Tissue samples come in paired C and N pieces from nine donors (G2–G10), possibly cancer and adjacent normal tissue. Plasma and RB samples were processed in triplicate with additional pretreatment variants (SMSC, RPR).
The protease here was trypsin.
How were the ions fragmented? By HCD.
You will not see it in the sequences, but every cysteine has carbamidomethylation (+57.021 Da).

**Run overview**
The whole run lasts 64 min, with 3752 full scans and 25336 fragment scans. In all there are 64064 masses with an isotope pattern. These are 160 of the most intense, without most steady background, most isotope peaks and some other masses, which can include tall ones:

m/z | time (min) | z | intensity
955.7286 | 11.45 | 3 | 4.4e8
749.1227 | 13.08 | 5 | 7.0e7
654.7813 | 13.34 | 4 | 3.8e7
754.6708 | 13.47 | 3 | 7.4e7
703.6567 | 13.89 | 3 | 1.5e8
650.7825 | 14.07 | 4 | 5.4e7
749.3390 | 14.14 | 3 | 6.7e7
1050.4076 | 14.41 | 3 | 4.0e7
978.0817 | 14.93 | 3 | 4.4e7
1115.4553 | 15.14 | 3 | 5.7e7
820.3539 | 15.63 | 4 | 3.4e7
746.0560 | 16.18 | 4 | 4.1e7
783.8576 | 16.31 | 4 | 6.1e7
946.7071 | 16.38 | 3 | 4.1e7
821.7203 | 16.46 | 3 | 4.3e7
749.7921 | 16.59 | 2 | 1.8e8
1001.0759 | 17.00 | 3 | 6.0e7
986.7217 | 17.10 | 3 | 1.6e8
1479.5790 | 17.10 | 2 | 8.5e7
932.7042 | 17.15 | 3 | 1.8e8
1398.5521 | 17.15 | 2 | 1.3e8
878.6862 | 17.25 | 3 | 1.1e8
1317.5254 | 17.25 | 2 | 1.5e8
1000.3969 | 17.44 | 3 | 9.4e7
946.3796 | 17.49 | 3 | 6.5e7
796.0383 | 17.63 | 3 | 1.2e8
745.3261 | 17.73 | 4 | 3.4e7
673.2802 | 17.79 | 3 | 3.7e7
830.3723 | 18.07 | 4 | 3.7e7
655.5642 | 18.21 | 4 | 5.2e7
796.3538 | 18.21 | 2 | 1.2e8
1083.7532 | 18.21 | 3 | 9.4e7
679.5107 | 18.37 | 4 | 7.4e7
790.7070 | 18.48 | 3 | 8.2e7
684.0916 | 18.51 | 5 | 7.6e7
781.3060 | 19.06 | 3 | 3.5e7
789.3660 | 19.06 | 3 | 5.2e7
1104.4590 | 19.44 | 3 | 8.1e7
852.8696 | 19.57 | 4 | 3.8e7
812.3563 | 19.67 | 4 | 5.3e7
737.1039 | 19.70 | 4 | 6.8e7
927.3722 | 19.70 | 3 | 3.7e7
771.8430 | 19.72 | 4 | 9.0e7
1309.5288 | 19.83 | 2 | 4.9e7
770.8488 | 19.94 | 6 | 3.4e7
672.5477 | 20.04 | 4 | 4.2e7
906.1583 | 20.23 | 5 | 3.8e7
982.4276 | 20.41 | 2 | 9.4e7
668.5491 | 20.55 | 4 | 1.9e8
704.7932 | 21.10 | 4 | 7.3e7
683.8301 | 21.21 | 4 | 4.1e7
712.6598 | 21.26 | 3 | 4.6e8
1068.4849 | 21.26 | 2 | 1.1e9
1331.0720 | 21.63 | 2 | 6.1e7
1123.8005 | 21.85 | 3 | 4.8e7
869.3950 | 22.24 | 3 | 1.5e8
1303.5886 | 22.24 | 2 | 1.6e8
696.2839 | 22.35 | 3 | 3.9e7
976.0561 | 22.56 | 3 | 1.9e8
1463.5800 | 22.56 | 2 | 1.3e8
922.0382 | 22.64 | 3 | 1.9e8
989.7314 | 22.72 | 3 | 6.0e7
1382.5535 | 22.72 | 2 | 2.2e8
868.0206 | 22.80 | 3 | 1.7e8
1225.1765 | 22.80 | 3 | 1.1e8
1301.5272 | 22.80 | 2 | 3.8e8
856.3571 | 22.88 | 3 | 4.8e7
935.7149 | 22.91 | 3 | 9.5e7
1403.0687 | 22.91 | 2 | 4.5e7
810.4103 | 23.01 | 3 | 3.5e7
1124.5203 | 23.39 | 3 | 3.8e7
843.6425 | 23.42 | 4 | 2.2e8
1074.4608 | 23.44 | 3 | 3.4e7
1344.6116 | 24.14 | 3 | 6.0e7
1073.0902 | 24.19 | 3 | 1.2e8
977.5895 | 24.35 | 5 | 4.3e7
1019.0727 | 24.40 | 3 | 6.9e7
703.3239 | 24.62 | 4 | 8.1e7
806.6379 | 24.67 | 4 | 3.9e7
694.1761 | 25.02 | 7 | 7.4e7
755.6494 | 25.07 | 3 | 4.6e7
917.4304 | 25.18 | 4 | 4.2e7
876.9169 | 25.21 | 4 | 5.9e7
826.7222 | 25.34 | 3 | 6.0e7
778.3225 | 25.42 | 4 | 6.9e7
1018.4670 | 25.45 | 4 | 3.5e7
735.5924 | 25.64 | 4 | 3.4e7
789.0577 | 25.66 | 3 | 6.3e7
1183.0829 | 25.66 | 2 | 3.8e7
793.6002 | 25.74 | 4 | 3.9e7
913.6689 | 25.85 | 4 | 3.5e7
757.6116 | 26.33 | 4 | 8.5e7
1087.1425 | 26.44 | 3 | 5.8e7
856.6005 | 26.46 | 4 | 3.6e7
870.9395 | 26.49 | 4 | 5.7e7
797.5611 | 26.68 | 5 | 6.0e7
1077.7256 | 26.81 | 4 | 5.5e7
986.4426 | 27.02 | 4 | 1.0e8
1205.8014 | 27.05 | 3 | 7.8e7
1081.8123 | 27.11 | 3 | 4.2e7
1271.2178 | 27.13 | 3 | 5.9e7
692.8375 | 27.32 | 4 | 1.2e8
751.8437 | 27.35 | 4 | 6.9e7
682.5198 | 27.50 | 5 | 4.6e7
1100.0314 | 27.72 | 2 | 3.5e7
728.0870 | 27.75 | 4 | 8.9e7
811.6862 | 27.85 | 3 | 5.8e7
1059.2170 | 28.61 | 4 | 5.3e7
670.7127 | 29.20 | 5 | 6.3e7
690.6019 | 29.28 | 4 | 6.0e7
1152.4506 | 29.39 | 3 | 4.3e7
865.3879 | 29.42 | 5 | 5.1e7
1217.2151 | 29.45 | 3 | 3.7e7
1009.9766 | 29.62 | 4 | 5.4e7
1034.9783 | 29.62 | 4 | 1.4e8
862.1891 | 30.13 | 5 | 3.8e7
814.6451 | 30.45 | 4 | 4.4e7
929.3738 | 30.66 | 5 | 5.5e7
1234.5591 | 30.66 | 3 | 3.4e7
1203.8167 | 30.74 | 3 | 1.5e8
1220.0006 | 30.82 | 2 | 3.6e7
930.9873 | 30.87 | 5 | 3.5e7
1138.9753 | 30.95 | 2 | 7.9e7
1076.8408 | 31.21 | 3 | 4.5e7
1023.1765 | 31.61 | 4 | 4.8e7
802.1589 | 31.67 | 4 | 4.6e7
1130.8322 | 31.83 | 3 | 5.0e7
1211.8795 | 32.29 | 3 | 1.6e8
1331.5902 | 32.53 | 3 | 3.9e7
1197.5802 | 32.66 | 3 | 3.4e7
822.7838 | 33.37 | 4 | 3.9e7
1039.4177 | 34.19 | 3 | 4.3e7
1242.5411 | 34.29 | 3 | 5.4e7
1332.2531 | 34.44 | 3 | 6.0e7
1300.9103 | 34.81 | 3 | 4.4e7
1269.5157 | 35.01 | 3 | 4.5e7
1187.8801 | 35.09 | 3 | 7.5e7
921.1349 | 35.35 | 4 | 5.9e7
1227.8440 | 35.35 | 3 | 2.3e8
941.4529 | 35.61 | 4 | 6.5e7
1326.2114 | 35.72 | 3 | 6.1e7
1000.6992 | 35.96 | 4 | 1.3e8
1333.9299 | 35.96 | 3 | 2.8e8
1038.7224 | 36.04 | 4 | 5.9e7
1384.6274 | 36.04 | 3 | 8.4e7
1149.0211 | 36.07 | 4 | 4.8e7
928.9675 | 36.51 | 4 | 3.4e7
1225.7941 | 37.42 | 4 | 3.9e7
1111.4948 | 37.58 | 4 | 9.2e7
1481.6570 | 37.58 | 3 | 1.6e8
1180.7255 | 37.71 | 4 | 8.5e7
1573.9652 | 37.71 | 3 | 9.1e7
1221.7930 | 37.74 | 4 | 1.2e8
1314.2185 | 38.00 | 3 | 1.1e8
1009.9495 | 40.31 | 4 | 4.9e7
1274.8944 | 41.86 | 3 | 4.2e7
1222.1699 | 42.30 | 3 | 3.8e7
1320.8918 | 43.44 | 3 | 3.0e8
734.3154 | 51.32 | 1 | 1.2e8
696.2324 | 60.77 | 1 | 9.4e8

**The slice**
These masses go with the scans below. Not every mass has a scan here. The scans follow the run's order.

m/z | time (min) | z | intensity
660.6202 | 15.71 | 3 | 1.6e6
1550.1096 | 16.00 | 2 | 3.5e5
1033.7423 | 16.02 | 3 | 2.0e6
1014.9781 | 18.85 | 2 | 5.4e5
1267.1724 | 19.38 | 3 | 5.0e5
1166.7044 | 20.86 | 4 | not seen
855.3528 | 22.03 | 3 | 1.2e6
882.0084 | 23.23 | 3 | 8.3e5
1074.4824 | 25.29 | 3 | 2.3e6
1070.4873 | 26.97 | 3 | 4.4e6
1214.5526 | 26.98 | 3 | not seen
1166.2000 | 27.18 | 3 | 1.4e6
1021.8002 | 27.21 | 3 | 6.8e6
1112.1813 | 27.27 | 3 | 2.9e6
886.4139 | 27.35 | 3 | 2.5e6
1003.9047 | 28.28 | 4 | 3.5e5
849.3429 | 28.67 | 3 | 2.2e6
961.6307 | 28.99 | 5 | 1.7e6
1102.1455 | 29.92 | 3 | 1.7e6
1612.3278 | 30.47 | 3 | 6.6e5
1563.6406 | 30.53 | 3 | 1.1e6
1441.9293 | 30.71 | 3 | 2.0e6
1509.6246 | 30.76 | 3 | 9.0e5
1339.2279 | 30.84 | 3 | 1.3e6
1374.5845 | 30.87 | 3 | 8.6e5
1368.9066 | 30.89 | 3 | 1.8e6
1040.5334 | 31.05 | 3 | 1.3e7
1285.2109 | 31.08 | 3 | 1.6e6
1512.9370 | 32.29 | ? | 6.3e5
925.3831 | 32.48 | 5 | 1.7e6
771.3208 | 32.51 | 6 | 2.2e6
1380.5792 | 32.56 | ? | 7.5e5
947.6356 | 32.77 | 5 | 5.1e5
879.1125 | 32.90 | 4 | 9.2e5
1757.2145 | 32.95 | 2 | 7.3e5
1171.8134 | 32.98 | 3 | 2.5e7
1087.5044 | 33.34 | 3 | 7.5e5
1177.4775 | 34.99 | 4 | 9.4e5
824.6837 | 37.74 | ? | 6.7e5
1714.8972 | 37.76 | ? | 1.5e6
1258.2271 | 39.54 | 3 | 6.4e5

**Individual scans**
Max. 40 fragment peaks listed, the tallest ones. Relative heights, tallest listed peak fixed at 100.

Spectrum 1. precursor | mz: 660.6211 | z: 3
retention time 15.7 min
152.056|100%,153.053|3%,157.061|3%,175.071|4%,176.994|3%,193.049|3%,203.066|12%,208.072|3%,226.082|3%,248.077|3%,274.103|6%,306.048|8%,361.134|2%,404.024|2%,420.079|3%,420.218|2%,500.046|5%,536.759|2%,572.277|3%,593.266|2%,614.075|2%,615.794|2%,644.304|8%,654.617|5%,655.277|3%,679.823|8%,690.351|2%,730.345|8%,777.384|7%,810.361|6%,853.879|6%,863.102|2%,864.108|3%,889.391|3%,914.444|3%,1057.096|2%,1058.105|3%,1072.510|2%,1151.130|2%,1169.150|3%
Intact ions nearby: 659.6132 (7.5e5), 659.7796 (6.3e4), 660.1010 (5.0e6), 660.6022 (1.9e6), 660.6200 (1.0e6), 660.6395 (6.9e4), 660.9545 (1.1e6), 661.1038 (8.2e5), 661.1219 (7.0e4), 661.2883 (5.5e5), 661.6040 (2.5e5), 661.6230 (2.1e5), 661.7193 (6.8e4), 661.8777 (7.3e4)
Assigned peaks:
mz,ion
420.22,y4
690.35,y7 +NGV
777.38,y8 +S
914.44,y9 +H
1072.51,y11 +GT
536.76,y11++
572.28,y12++ +A
615.79,y13++ +S
644.30,y14++ +G
679.82,y15++ +A
730.35,y16++ +T
810.36,y17++ +C
853.88,y18++ +S
889.39,y19++ +A
593.27,y19+++
203.07,b2 +SD
274.10,b3 +A
361.13,b4 +S
175.07,a2
654.62,precursor-H2O+++
Putative peptide: SDASCTAGSAGTHSNGVSTGR, secure

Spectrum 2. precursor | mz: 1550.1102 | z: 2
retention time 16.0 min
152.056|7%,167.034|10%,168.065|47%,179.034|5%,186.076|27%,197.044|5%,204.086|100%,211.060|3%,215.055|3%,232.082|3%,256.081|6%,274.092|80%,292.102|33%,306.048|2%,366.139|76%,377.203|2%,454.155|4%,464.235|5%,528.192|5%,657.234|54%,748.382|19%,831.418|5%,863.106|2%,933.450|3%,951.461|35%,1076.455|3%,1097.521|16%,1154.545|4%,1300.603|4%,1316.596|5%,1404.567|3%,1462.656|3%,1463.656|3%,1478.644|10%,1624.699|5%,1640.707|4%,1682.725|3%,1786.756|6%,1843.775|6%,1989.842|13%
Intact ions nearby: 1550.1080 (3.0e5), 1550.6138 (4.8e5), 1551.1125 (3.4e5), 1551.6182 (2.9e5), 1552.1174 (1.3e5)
Assigned peaks:
mz,ion
377.20,y3 +TEK
464.24,y4 +S
168.07,oxonium HexNAc-2H2O
186.08,oxonium HexNAc-H2O
204.09,oxonium HexNAc
274.09,oxonium NeuAc-H2O
292.10,oxonium NeuAc
366.14,oxonium HexHexNAc
528.19,oxonium Hex2HexNAc
657.23,oxonium HexHexNAcNeuAc
748.38,Y0
951.46,Y1
1097.52,Y1+Fuc
1154.55,Y2
1300.60,Y2+Fuc
1316.60,Y3
1478.64,Y4
1640.71,Y5
Putative peptide: GN[Glycan:HexNAc4Hex5Fuc1NeuAc2]LSTEK, probable

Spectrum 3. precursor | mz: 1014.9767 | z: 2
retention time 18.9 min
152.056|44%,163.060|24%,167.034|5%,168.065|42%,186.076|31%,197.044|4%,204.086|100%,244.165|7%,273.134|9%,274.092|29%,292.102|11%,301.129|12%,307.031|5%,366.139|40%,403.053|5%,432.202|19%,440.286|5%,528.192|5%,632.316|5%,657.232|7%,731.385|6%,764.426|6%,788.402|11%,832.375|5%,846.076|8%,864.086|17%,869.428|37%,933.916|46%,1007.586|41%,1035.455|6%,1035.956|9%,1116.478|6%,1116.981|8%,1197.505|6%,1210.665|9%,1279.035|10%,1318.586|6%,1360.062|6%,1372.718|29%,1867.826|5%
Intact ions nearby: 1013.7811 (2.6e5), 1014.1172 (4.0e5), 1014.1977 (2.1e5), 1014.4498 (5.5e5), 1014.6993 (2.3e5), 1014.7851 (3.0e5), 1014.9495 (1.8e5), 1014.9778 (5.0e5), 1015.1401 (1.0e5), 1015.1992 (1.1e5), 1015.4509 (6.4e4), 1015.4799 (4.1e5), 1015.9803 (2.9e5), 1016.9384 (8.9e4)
Assigned peaks: no assignments
Putative peptide: no confident match

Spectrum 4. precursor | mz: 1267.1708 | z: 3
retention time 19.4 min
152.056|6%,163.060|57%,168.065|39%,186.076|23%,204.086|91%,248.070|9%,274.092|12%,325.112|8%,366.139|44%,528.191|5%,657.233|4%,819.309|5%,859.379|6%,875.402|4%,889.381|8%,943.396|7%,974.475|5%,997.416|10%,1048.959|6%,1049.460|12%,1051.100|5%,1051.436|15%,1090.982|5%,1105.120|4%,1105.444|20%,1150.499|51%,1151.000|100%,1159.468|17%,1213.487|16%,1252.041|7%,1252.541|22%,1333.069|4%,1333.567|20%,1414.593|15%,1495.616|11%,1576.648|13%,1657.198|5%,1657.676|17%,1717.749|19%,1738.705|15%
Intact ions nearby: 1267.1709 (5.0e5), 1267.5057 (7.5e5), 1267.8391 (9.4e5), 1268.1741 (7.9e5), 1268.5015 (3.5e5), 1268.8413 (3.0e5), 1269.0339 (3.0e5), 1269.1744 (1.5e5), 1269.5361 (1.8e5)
Assigned peaks: no assignments
Putative peptide: unassigned

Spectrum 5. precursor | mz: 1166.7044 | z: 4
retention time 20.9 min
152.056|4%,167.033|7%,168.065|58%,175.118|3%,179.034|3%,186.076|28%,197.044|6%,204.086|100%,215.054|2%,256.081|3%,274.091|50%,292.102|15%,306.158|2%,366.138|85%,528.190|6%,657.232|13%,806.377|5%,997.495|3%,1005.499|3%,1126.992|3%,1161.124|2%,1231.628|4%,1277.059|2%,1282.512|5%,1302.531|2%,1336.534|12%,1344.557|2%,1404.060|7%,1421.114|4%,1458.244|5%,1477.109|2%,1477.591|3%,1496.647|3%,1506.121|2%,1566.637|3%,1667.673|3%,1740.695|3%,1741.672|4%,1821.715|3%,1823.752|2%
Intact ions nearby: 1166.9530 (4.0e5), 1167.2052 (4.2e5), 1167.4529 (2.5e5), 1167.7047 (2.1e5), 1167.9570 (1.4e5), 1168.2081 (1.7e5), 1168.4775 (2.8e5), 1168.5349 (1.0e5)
Assigned peaks: no assignments
Putative peptide: no confident match

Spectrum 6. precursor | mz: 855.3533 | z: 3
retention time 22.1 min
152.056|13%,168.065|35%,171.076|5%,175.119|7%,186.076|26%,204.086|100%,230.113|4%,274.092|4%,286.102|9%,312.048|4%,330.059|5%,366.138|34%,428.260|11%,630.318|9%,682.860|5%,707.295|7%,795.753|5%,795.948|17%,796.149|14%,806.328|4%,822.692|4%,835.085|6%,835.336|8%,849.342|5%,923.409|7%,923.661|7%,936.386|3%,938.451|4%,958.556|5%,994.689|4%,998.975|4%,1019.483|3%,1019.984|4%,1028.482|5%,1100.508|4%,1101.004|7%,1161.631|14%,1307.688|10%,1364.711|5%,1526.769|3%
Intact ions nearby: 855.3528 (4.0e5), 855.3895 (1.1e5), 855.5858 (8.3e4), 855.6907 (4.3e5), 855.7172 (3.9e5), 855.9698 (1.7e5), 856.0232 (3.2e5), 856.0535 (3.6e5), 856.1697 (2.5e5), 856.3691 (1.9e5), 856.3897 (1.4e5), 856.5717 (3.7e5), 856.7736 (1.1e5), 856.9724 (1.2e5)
Assigned peaks:
mz,ion
175.12,y1 +R
428.26,y4 +PGV
707.30,y12++
230.11,b3 +AAS
806.33,y14-NH3++
822.69,precursor-H3PO4+++
849.34,precursor-H2O+++
Putative peptide: AASDGQYENQSPEATS[Phospho]PRS[Phospho]PGVR, uncertain; else AASDGQYENQSPEAT[Phospho]SPRS[Phospho]PGVR, outside chance

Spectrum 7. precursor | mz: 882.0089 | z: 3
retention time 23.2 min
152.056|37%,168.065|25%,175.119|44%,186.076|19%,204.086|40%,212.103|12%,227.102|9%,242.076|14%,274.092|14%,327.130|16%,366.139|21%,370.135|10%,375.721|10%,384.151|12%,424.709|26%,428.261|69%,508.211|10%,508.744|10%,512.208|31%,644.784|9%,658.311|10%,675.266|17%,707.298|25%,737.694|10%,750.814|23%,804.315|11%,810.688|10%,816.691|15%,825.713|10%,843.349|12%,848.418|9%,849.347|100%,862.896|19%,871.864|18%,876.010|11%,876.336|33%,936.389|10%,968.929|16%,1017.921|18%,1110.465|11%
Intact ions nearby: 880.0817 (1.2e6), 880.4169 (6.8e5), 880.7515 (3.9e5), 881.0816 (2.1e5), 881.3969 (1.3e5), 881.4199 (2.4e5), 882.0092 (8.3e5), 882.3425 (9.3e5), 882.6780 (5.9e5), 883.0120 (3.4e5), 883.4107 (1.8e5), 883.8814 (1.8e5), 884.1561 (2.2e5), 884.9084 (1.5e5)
Assigned peaks:
mz,ion
175.12,y1 +R
428.26,y4 +PGV
848.42,y7 +PRS[Phospho]
424.71,y7++
508.21,y8++ +S[Phospho]
707.30,y12++
750.81,y13++ +S
871.86,y15++ +NQ
936.39,y16++ +E
1017.92,y17++ +Y
1110.47,y19++ +GQ
375.72,y7-H3PO4++
658.31,y12-H3PO4++
968.93,y17-H3PO4++
212.10,b3-H3PO4
327.13,b4-H3PO4
384.15,b5-H3PO4
512.21,b6-H3PO4
675.27,b7-H3PO4
804.32,b8-H3PO4
849.35,precursor-H3PO4+++
876.01,precursor-H2O+++
876.34,precursor-NH3+++
227.10,PE internal
Putative peptide: AAS[Phospho]DGQYENQSPEATS[Phospho]PRS[Phospho]PGVR, probable

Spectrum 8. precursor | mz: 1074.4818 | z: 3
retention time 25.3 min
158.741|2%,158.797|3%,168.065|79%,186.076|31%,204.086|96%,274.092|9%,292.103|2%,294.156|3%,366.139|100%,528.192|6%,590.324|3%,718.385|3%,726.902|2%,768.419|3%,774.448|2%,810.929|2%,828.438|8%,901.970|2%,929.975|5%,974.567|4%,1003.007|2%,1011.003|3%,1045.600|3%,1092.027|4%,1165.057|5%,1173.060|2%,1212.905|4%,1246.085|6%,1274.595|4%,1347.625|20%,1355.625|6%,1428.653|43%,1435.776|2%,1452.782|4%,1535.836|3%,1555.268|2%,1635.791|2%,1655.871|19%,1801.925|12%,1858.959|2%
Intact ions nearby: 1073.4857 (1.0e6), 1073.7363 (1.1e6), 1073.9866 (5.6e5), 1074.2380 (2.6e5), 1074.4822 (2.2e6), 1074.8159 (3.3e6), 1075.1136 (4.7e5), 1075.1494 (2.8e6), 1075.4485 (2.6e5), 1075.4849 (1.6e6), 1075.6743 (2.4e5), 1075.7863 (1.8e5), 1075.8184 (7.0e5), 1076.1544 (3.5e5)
Assigned peaks:
mz,ion
590.32,y6
774.45,y8 +AL
974.57,y10 +SL
1045.60,y11 +A
294.16,b3 +GVH
168.07,oxonium HexNAc-2H2O
186.08,oxonium HexNAc-H2O
204.09,oxonium HexNAc
366.14,oxonium HexHexNAc
528.19,oxonium Hex2HexNAc
726.90,Y0++
828.44,Y1++
929.98,Y2++
1003.01,Y2+Fuc++
1011.00,Y3++
1092.03,Y4++
1173.06,Y5++
1452.78,Y0
1655.87,Y1
1801.93,Y1+Fuc
1858.96,Y2
Putative peptide: GVHNASLALSASIGR plus an N-glycan near 1769 Da; its composition is open, probable

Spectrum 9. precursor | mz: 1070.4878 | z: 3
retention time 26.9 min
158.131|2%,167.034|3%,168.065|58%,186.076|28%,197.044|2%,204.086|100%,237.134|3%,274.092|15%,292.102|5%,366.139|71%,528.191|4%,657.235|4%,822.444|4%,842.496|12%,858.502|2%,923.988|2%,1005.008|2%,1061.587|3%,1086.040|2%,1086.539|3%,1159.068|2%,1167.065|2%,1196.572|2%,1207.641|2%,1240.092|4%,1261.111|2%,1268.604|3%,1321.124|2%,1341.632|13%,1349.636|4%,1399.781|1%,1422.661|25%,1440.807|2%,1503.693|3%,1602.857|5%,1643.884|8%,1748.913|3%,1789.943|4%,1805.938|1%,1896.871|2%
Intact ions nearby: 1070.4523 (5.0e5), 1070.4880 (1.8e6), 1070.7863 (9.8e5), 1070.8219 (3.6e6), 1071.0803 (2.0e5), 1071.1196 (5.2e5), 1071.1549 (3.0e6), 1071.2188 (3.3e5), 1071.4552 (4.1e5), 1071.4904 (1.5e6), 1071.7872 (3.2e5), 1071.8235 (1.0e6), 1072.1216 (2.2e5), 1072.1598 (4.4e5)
Assigned peaks: no assignments
Putative peptide: no reliable match

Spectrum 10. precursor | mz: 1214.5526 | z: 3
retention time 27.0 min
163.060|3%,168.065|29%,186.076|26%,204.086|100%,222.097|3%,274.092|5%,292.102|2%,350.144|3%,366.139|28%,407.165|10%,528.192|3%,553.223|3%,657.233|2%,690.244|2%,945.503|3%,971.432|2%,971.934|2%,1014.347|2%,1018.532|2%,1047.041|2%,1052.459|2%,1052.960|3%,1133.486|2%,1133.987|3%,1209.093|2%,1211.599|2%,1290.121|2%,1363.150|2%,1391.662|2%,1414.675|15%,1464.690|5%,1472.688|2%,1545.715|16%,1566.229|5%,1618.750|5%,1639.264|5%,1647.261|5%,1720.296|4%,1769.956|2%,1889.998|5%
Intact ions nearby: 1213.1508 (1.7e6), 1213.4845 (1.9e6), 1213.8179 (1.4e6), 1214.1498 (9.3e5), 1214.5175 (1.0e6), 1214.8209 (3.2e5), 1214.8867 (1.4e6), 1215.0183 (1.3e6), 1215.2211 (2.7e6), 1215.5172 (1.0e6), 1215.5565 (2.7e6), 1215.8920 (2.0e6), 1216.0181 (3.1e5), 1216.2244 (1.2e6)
Assigned peaks: no assignments
Putative peptide: not identified

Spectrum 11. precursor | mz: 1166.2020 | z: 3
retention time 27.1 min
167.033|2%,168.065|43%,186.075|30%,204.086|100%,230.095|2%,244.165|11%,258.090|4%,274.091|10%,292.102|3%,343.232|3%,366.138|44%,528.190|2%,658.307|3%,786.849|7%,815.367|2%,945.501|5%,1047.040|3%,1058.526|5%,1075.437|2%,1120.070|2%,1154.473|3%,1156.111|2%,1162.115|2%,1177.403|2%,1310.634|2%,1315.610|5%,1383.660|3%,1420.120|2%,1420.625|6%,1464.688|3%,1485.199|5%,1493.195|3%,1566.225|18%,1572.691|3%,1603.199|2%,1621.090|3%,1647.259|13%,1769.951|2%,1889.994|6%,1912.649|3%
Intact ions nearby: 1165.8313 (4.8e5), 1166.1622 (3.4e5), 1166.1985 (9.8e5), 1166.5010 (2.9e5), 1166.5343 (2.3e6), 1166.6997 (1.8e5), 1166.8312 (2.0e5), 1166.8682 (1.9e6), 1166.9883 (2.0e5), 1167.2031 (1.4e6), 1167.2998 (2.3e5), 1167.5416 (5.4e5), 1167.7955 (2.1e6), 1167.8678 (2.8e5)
Assigned peaks: no assignments
Putative peptide: no peptide assigned

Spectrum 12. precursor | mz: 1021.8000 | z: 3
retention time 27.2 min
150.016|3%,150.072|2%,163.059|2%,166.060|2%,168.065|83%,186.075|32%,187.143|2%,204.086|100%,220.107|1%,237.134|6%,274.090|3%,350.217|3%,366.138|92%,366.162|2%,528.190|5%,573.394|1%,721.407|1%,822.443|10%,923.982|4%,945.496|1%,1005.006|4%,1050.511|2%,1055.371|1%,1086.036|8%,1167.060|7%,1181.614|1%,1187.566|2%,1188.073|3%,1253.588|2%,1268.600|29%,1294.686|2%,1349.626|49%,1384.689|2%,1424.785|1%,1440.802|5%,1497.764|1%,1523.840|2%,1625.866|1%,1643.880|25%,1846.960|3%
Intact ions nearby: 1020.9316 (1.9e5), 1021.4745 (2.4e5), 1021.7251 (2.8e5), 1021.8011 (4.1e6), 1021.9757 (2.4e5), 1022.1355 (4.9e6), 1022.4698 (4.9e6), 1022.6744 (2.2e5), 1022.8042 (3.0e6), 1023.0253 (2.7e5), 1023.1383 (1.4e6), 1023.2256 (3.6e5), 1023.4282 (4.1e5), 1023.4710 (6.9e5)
Assigned peaks:
mz,ion
187.14,y3++ +LLK
573.39,y5 +SI
237.13,b2 +VH
350.22,b3 +I
1181.61,b11
1294.69,b12 +L
1050.51,b10-H2O
168.07,oxonium HexNAc-2H2O
186.08,oxonium HexNAc-H2O
204.09,oxonium HexNAc
366.14,oxonium HexHexNAc
528.19,oxonium Hex2HexNAc
822.44,Y1++
923.98,Y2++
1005.01,Y3++
1086.04,Y4++
1167.06,Y5++
1440.80,Y0
1643.88,Y1
1846.96,Y2
Putative peptide: VHIN[Glycan:HexNAc4Hex5]TTSDSILLK, probable

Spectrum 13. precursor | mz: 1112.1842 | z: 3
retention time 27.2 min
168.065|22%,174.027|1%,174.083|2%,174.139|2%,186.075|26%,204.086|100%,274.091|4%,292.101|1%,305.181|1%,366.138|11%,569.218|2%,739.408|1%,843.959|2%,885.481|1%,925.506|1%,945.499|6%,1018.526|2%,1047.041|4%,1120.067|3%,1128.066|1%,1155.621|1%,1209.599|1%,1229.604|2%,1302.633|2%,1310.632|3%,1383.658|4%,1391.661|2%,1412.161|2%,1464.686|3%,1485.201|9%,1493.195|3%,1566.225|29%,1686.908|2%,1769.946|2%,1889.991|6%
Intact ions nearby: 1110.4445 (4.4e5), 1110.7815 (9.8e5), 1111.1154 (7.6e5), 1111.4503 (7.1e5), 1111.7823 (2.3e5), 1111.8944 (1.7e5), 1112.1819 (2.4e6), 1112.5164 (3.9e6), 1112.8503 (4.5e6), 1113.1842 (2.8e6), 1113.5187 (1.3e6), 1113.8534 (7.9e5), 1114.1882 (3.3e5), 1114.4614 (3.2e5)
Assigned peaks:
mz,ion
305.18,y3 +SAK
739.41,b7
925.51,b9 +SV
1155.62,b11 +MV
168.07,oxonium HexNAc-2H2O
186.08,oxonium HexNAc-H2O
204.09,oxonium HexNAc
366.14,oxonium HexHexNAc
843.96,Y0++
945.50,Y1++
1018.53,Y1+Fuc++
1047.04,Y2++
1120.07,Y2+Fuc++
1128.07,Y3++
1686.91,Y0
1889.99,Y1
Putative peptide: VTVRPGESVMVNISAK, glycosylated (about 1648 Da of glycan, composition uncertain), probable

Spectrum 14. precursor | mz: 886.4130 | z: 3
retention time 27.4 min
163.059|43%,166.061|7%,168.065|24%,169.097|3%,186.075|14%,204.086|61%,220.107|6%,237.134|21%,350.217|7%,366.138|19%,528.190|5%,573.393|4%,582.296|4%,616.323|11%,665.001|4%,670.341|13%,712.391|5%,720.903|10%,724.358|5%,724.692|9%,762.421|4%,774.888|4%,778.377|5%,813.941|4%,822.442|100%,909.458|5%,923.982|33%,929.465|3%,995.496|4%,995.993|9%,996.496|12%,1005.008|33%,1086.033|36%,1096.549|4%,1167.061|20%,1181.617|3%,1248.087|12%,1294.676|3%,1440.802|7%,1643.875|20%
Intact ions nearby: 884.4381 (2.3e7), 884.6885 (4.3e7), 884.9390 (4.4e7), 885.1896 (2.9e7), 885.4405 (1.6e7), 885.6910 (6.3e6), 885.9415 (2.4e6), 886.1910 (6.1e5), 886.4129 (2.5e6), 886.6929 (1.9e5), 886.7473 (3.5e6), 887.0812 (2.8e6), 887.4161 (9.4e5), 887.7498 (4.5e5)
Assigned peaks:
mz,ion
573.39,y5
237.13,b2 +VH
350.22,b3 +I
1181.62,b11
168.07,oxonium HexNAc-2H2O
186.08,oxonium HexNAc-H2O
204.09,oxonium HexNAc
366.14,oxonium HexHexNAc
528.19,oxonium Hex2HexNAc
616.32,Y2+++
670.34,Y3+++
720.90,Y0++
724.36,Y4+++
778.38,Y5+++
822.44,Y1++
923.98,Y2++
1005.01,Y3++
1086.03,Y4++
1167.06,Y5++
1440.80,Y0
1643.88,Y1
724.69,Y4+++ 13C
Putative peptide: VHIN[Glycan:HexNAc2Hex5]TTSDSILLK, probable

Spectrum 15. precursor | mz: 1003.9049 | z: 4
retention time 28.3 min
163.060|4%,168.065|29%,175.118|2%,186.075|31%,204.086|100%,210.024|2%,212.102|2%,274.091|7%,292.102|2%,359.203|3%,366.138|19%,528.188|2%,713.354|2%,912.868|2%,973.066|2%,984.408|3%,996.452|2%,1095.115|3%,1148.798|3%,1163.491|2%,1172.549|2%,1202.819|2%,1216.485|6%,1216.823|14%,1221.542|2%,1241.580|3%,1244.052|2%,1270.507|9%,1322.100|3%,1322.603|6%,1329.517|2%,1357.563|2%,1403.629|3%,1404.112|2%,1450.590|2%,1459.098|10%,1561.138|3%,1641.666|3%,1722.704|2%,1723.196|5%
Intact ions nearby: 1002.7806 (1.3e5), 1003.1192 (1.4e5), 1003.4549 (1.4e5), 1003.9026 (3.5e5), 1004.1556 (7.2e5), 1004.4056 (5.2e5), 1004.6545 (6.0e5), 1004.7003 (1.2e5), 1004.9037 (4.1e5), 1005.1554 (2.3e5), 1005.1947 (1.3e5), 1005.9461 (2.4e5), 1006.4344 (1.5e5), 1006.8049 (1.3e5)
Assigned peaks: no assignments
Putative peptide: no confident match

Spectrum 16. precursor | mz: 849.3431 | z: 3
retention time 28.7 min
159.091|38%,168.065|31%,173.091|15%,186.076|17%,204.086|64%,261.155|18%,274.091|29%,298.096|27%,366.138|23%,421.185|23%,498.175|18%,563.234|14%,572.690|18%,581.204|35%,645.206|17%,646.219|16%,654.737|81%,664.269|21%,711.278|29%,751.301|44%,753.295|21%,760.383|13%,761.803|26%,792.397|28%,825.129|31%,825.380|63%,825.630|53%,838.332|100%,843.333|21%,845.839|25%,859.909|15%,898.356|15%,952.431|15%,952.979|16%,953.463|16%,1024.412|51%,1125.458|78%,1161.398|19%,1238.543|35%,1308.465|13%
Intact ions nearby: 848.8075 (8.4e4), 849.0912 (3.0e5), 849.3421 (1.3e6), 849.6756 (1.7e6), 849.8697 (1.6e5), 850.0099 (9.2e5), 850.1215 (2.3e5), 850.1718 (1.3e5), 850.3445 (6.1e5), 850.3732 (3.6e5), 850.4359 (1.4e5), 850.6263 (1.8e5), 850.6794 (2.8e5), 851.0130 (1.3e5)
Assigned peaks:
mz,ion
261.16,y2 +NK
421.19,y3 +C
664.27,y5 +NE
751.30,y6 +S
838.33,y7 +S
1024.41,y8 +W
1125.46,y9 +T
563.23,y9++
1238.54,y10 +L
298.10,b2 +HC
498.18,b4 +AE
645.21,b5 +M[Oxidation]
1161.40,b10
581.20,b10++
1308.47,b11 +F
654.74,b11++
711.28,b12++ +L
761.80,b13++ +T
898.36,b15++ +WS
572.69,b10-NH3++
646.22,b11-NH3++
753.30,b13-NH3++
845.84,b14-H2O++
843.33,precursor-H2O+++
159.09,immonium W
Putative peptide: HCAEM[Oxidation]SSNNNFLTWSSNECNK, secure

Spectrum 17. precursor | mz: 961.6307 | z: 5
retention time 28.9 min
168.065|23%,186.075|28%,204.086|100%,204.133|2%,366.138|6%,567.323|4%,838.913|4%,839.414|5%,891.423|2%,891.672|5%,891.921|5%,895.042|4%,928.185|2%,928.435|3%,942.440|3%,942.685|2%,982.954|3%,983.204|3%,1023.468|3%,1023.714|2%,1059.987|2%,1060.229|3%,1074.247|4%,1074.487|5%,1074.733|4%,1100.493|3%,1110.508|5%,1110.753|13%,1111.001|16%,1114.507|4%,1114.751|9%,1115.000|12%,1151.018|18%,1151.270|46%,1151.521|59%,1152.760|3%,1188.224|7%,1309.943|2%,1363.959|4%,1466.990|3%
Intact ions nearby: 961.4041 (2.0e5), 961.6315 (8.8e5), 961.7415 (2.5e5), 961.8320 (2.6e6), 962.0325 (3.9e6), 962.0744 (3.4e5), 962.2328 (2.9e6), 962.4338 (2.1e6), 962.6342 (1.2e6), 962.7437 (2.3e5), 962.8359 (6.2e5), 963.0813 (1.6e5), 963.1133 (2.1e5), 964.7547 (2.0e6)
Assigned peaks: no assignments
Putative peptide: unknown

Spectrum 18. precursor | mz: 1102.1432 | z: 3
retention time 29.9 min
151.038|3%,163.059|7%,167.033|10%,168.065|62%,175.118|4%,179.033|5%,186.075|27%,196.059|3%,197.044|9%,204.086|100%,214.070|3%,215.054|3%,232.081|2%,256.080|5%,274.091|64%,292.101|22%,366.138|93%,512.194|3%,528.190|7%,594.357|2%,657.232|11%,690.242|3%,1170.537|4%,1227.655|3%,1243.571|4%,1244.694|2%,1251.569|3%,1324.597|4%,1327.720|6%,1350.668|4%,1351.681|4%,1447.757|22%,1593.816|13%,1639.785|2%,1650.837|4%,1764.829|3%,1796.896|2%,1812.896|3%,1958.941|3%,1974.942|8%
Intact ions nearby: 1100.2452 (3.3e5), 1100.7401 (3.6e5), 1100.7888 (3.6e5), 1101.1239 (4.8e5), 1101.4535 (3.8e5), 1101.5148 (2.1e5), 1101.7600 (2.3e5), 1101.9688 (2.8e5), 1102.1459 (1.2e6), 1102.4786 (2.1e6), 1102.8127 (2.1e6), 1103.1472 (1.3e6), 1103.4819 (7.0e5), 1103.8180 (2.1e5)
Assigned peaks: no assignments
Putative peptide: unidentified

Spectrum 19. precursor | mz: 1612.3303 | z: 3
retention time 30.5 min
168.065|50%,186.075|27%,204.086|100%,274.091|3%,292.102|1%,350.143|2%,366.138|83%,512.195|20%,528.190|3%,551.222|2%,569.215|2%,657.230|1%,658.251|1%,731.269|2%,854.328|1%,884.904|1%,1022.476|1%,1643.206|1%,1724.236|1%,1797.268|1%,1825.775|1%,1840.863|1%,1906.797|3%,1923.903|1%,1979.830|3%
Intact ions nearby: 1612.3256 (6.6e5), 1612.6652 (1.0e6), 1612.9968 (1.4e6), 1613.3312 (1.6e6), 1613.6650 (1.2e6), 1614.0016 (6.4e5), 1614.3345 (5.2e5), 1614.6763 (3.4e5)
Assigned peaks: no assignments
Putative peptide: no confident match

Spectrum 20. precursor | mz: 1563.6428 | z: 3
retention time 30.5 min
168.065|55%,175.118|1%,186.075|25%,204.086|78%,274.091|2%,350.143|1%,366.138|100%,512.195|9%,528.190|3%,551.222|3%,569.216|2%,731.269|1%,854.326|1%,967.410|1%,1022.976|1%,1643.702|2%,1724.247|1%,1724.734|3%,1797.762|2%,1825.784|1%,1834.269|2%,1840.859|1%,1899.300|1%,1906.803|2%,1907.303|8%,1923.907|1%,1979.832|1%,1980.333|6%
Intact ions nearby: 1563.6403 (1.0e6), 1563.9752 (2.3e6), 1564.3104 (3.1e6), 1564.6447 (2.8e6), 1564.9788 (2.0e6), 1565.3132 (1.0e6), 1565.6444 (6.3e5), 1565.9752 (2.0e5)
Assigned peaks: no assignments
Putative peptide: no confident match

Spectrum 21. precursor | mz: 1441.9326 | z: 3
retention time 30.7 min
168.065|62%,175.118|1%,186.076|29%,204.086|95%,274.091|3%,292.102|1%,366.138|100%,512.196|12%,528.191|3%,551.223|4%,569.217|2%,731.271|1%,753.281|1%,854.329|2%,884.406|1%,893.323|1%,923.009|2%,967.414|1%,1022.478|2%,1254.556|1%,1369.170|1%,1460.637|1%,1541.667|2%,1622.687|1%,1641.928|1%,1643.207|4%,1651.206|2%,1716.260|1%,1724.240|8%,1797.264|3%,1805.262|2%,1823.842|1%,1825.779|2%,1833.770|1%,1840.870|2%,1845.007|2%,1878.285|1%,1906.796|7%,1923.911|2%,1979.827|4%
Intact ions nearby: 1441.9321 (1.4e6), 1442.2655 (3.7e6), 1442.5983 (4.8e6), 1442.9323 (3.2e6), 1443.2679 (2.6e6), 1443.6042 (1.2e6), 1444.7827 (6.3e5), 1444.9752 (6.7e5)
Assigned peaks:
mz,ion
175.12,y1 +R
551.22,y4 +CSE
753.28,y6 +SD
854.33,y7 +T
967.41,y8 +L
1254.56,y11 +SSL
168.07,oxonium HexNAc-2H2O
186.08,oxonium HexNAc-H2O
204.09,oxonium HexNAc
366.14,oxonium HexHexNAc
512.20,oxonium HexHexNAcFuc
528.19,oxonium Hex2HexNAc
1022.48,Y1++
1840.87,Y0
Putative peptide: YLPVNSSLLTSDCSER plus an N-glycan near 2483 Da; its composition is open, probable

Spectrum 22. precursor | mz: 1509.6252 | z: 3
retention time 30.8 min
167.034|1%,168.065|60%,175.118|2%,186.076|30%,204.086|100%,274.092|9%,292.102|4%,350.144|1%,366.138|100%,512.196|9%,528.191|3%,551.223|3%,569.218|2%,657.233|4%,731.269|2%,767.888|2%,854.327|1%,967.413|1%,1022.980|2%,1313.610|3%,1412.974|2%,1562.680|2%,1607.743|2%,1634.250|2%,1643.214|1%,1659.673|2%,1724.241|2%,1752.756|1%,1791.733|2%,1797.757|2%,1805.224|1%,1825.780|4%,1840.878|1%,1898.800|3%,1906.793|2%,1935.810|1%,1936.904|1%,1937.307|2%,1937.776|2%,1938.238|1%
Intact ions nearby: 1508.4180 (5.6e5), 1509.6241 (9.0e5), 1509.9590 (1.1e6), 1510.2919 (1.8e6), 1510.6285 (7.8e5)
Assigned peaks: no assignments
Putative peptide: none found

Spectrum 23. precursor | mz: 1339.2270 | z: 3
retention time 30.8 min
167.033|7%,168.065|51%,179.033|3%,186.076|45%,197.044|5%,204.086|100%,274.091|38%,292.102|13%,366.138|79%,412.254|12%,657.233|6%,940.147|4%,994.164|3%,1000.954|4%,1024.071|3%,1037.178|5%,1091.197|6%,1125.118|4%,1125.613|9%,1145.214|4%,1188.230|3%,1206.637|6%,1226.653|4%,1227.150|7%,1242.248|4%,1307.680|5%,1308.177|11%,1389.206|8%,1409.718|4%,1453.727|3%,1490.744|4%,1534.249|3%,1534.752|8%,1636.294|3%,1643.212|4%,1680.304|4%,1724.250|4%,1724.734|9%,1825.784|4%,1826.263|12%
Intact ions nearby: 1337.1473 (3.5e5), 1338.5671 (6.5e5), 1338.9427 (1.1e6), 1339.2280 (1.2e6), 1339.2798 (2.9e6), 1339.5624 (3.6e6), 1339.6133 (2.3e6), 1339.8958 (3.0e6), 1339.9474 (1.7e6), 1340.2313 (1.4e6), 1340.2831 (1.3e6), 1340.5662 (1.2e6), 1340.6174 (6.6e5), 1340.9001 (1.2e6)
Assigned peaks: no assignments
Putative peptide: unassigned

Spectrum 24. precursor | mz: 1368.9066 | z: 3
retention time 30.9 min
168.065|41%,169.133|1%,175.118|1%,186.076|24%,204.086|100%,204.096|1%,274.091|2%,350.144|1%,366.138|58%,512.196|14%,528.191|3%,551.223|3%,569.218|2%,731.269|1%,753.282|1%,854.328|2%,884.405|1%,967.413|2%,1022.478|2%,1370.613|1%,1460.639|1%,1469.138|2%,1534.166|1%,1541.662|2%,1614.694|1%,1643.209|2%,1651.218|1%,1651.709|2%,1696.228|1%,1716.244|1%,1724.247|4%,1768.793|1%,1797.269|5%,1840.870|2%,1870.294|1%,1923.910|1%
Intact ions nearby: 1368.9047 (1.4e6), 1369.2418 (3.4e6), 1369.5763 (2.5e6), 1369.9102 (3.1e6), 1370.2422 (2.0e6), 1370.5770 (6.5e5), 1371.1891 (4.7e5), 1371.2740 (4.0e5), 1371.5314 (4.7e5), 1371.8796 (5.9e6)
Assigned peaks:
mz,ion
175.12,y1 +R
551.22,y4 +CSE
753.28,y6 +SD
854.33,y7 +T
967.41,y8 +L
168.07,oxonium HexNAc-2H2O
186.08,oxonium HexNAc-H2O
204.09,oxonium HexNAc
366.14,oxonium HexHexNAc
512.20,oxonium HexHexNAcFuc
528.19,oxonium Hex2HexNAc
1022.48,Y1++
1840.87,Y0
Putative peptide: YLPVNSSLLTSDCSER, glycosylated (about 2264 Da of glycan, composition uncertain), probable

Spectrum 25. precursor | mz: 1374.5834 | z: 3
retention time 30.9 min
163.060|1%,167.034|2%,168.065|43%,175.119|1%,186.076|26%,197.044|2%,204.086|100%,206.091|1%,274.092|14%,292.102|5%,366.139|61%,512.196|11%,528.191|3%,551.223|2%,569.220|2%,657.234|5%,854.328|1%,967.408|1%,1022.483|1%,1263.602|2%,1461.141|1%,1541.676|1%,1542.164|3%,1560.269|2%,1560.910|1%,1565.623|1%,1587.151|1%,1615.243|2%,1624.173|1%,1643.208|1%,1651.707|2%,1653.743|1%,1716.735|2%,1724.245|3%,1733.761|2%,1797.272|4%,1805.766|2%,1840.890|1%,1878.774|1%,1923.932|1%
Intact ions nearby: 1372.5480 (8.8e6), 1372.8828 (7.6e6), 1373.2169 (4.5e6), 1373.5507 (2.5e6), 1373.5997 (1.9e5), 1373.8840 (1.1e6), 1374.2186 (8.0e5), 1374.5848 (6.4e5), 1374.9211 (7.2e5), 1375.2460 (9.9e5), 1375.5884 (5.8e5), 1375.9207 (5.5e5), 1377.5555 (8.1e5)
Assigned peaks:
mz,ion
175.12,y1 +R
551.22,y4 +CSE
854.33,y7 +TSD
967.41,y8 +L
168.07,oxonium HexNAc-2H2O
186.08,oxonium HexNAc-H2O
204.09,oxonium HexNAc
366.14,oxonium HexHexNAc
512.20,oxonium HexHexNAcFuc
528.19,oxonium Hex2HexNAc
1022.48,Y1++
1840.89,Y0
Putative peptide: YLPVNSSLLTSDCSER plus an N-glycan near 2280 Da; its composition is open, taking the precursor as the M+1 isotope peak, probable

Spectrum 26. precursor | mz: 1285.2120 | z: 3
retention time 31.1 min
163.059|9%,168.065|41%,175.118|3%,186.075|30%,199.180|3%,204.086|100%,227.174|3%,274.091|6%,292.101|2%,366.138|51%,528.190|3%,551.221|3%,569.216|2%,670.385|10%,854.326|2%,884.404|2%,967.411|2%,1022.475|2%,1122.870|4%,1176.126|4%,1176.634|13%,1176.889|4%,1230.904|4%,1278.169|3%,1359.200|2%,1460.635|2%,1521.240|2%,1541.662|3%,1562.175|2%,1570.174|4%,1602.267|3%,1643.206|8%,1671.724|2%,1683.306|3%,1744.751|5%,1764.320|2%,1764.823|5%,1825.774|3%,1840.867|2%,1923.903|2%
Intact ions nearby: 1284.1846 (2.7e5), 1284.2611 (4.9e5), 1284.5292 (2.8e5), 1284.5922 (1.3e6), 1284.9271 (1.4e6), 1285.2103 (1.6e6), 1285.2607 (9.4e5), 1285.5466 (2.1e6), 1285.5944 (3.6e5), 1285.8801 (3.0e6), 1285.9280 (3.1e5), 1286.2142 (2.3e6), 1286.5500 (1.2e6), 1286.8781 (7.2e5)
Assigned peaks:
mz,ion
175.12,y1 +R
551.22,y4 +CSE
854.33,y7 +TSD
967.41,y8 +L
168.07,oxonium HexNAc-2H2O
186.08,oxonium HexNAc-H2O
204.09,oxonium HexNAc
366.14,oxonium HexHexNAc
528.19,oxonium Hex2HexNAc
1022.48,Y1++
1840.87,Y0
199.18,LL-CO internal
227.17,LL internal
Putative peptide: YLPVNSSLLTSDCSER plus an N-glycan near 2013 Da; its composition is open, probable

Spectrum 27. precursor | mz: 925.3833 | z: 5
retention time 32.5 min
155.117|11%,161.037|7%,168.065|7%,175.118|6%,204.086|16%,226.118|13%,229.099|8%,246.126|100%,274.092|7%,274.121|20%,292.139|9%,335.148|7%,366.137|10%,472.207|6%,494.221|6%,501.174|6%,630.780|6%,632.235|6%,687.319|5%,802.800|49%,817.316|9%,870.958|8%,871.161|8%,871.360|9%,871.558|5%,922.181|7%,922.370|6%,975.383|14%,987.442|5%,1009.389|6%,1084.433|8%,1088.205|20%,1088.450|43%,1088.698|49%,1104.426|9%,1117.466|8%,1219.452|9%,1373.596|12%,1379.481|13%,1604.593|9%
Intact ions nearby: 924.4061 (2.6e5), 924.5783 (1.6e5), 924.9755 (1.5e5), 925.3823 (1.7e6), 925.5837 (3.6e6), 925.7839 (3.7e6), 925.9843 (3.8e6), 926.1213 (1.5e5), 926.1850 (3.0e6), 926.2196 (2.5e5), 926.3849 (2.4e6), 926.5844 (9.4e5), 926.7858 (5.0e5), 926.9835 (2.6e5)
Assigned peaks:
mz,ion
175.12,y1 +R
335.15,y2 +C
472.21,y3 +H
632.24,y4 +C
817.32,y6 +GQ
975.38,y8 +GT
1104.43,y9 +E
1219.45,y10 +D
1379.48,y11 +C
1604.59,y13 +PQ
802.80,y13++
1009.39,y18++
274.12,b2 +CL
630.78,b11++
687.32,b12++ +L
246.13,a2
226.12,PQ internal
292.14,PGH internal
501.17,DPQC internal
Putative peptide: CLPGHWGLSHDLLGCRPCDCDVGGALDPQCDEGTGQCHCR, probable

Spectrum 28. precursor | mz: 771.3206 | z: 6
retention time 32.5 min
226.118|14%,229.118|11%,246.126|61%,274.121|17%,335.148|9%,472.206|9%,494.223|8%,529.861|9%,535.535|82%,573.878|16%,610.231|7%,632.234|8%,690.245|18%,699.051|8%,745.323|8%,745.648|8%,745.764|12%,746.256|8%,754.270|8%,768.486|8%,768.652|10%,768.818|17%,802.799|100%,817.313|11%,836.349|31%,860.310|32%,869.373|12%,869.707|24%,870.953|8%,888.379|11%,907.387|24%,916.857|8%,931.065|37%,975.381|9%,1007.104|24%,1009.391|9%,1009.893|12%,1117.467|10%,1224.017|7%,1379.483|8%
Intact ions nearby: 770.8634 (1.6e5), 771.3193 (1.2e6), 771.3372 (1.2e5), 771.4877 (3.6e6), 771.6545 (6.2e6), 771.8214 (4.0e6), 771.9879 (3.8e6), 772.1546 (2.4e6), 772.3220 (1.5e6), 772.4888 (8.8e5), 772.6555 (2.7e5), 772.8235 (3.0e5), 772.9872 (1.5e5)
Same neutral mass as scan 27, at another charge and at about the same time. The peaks in common include that scan's y2, y3, y4, y6, y8, y11, y13++ and y18++.
Assigned peaks:
mz,ion
335.15,y2 +CR
472.21,y3 +H
632.23,y4 +C
817.31,y6 +GQ
975.38,y8 +GT
610.23,y10++ +DE
1379.48,y11 +C
690.25,y11++
754.27,y12++ +Q
802.80,y13++ +P
535.54,y13+++
860.31,y14++ +D
573.88,y14+++
916.86,y15++ +L
1009.39,y18++ +GGA
274.12,b2 +CL
836.35,b21+++
869.37,b22+++ +V
888.38,b23+++ +G
907.39,b24+++ +G
931.07,b25+++ +A
1007.10,b27+++ +LD
745.76,y12-NH3++
246.13,a2
768.49,precursor-NH3^6
226.12,PQ internal
229.12,DL internal
768.65,precursor-NH3^6 13C
768.82,precursor-NH3^6 13C2
869.71,b22+++ 13C
1009.89,y18++ 13C
Putative peptide: CLPGHWGLSHDLLGCRPCDCDVGGALDPQCDEGTGQCHCR, probable

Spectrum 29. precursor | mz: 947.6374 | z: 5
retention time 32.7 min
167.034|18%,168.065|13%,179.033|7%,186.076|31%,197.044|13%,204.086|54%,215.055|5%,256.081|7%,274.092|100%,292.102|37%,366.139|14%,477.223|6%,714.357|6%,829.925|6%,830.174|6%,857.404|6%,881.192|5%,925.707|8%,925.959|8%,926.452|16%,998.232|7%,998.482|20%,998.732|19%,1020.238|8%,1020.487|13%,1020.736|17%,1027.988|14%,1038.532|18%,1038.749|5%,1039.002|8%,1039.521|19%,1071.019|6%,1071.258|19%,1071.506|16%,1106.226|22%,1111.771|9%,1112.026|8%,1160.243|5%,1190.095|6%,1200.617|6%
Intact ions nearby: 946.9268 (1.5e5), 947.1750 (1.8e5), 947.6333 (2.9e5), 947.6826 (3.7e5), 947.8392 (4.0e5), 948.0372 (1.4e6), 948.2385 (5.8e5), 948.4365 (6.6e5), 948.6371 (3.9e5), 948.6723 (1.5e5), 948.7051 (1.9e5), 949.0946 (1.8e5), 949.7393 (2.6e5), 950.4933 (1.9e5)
Assigned peaks: no assignments
Putative peptide: unknown

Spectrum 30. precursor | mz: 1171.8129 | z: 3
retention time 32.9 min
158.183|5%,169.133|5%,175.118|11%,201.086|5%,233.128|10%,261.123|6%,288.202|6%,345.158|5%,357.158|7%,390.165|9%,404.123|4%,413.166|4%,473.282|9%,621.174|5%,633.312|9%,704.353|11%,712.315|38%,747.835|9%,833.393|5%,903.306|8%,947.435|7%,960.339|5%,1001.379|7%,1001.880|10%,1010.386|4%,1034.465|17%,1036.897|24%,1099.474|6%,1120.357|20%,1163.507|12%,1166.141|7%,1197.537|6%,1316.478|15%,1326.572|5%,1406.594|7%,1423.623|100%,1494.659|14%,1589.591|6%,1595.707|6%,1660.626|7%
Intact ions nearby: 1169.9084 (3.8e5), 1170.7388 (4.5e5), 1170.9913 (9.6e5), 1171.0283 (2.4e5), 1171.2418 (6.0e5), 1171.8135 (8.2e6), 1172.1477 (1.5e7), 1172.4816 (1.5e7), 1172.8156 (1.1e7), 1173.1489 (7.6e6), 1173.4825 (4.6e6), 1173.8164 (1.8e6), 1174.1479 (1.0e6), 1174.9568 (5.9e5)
Assigned peaks:
mz,ion
175.12,y1 +R
288.20,y2 +L
473.28,y4 +GQ
633.31,y5 +C
704.35,y6 +A
833.39,y7 +E
947.44,y8 +N
1034.47,y9 +S
1163.51,y10 +E
1326.57,y11 +Y
1423.62,y12 +P
712.32,y12++
1494.66,y13 +A
747.84,y13++
1595.71,y14 +T
1099.47,y19++
1197.54,y21++ +PV
404.12,b4
621.17,b6 +GC
903.31,b9 +GPQ
1120.36,b11 +GC
1316.48,b13 +PV
1589.59,b15 +CL
1660.63,b16 +A
1406.59,y12-NH3
1166.14,precursor-NH3+++
201.09,AE internal
233.13,PY-CO internal
261.12,PY internal
345.16,CLA internal
357.16,CPV internal
390.17,PYE internal
Putative peptide: GCGEGCGPQGCPVCLAEETAPYESNEACGQLR, secure

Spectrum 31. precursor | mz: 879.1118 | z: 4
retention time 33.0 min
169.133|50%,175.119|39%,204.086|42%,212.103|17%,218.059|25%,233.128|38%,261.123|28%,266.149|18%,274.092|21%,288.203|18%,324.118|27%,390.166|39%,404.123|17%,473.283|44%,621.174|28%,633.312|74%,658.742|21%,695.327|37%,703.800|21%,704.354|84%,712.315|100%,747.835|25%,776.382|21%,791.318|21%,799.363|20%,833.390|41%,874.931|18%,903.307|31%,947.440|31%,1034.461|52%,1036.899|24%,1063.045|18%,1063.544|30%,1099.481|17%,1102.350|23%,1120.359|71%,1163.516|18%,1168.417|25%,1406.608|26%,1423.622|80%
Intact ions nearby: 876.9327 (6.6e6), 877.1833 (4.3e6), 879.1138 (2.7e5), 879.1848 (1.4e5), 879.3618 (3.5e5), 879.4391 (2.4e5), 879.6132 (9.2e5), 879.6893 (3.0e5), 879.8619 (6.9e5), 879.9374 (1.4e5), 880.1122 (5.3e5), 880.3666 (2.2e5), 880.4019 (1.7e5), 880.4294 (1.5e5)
The same neutral mass as scan 30, in a different charge state and at about the same time. Shared peaks include that scan's y7, y8, y9, y10, y12, y12++, y13++ and y19++.
Assigned peaks:
mz,ion
175.12,y1 +R
288.20,y2 +L
473.28,y4 +GQ
633.31,y5 +C
704.35,y6 +A
833.39,y7 +E
947.44,y8 +N
1034.46,y9 +S
1163.52,y10 +E
1423.62,y12 +PY
712.32,y12++
747.84,y13++ +A
1099.48,y19++
218.06,b2 +GC
404.12,b4 +GE
621.17,b6 +GC
903.31,b9 +GPQ
1120.36,b11 +GC
1406.61,y12-NH3
703.80,y12-NH3++
1102.35,b11-H2O
233.13,PY-CO internal
261.12,PY internal
390.17,PYE internal
Putative peptide: GCGEGCGPQGCPVCLAEETAPYESNEACGQLR, secure

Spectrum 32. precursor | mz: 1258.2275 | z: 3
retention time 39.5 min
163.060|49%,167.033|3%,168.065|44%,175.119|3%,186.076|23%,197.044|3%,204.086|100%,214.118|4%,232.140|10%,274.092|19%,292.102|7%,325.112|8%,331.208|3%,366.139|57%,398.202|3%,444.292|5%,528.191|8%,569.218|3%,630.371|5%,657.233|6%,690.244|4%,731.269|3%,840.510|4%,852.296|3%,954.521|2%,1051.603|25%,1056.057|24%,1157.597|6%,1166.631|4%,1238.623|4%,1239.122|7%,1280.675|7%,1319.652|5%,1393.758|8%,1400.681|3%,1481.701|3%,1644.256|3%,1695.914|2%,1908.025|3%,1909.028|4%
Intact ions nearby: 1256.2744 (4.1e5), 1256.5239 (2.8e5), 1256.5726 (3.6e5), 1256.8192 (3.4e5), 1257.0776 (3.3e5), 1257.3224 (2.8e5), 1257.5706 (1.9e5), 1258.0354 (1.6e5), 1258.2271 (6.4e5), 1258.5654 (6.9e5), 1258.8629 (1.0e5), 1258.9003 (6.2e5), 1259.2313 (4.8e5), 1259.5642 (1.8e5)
Assigned peaks:
mz,ion
175.12,y1 +R
232.14,y2 +G
331.21,y3 +V
444.29,y4 +L
630.37,y5 +W
840.51,y7 +PI
1051.60,y9 +PN
1166.63,y10 +D
1280.68,y11 +N
1393.76,y12 +L
214.12,b2 +NV
398.20,b4-H2O
168.07,oxonium HexNAc-2H2O
186.08,oxonium HexNAc-H2O
204.09,oxonium HexNAc
366.14,oxonium HexHexNAc
528.19,oxonium Hex2HexNAc
954.52,Y0++
1056.06,Y1++
1157.60,Y2++
1238.62,Y3++
1319.65,Y4++
1400.68,Y5++
1908.03,Y0
1239.12,Y3++ 13C
1909.03,Y0 13C
Putative peptide: NVTTVLNDPNPIWLVGR plus an N-glycan near 1865 Da; its composition is open, probable

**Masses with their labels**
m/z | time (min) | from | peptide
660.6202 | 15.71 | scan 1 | SDASCTAGSAGTHSNGVSTGR
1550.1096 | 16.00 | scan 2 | GN[Glycan:HexNAc4Hex5Fuc1NeuAc2]LSTEK
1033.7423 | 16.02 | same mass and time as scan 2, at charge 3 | GN[Glycan:HexNAc4Hex5Fuc1NeuAc2]LSTEK
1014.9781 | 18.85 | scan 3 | unlabelled
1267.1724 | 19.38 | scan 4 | unlabelled
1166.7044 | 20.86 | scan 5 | unlabelled
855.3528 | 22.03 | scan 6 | AASDGQYENQSPEATS[Phospho]PRS[Phospho]PGVR (only a guess)
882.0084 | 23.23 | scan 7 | AAS[Phospho]DGQYENQSPEATS[Phospho]PRS[Phospho]PGVR
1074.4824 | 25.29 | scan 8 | GVHNASLALSASIGR carrying about 1769 Da of N-glycan of unsettled composition
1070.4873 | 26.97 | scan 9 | unlabelled
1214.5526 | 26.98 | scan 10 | unlabelled
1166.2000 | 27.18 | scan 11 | unlabelled
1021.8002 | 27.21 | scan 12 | VHIN[Glycan:HexNAc4Hex5]TTSDSILLK
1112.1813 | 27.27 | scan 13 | VTVRPGESVMVNISAK with an N-glycan of about 1648 Da, composition not settled
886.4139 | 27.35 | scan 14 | VHIN[Glycan:HexNAc2Hex5]TTSDSILLK
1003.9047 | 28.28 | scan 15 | unlabelled
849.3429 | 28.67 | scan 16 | HCAEM[Oxidation]SSNNNFLTWSSNECNK
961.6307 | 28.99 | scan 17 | unlabelled
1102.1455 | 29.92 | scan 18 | unlabelled
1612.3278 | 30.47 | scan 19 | unlabelled
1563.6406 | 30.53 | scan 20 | unlabelled
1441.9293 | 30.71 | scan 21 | YLPVNSSLLTSDCSER carrying about 2483 Da of N-glycan of unsettled composition
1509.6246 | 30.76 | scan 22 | unlabelled
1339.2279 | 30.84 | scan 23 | unlabelled
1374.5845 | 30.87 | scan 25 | YLPVNSSLLTSDCSER with an N-glycan of about 2280 Da, composition not settled, taking the precursor as the M+1 isotope peak
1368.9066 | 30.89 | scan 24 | YLPVNSSLLTSDCSER plus an N-glycan near 2264 Da; its composition is open
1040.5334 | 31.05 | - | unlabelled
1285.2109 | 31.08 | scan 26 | YLPVNSSLLTSDCSER carrying about 2013 Da of N-glycan of unsettled composition
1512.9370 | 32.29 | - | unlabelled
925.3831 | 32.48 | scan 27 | CLPGHWGLSHDLLGCRPCDCDVGGALDPQCDEGTGQCHCR
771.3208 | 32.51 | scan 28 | CLPGHWGLSHDLLGCRPCDCDVGGALDPQCDEGTGQCHCR
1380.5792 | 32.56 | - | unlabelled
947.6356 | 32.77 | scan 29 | unlabelled
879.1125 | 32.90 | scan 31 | GCGEGCGPQGCPVCLAEETAPYESNEACGQLR
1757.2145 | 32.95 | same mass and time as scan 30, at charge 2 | GCGEGCGPQGCPVCLAEETAPYESNEACGQLR
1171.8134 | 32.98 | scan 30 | GCGEGCGPQGCPVCLAEETAPYESNEACGQLR
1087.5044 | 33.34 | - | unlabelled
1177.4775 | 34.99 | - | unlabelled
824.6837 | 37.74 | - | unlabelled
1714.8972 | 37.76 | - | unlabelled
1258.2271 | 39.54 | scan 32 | NVTTVLNDPNPIWLVGR plus an N-glycan near 1865 Da; its composition is open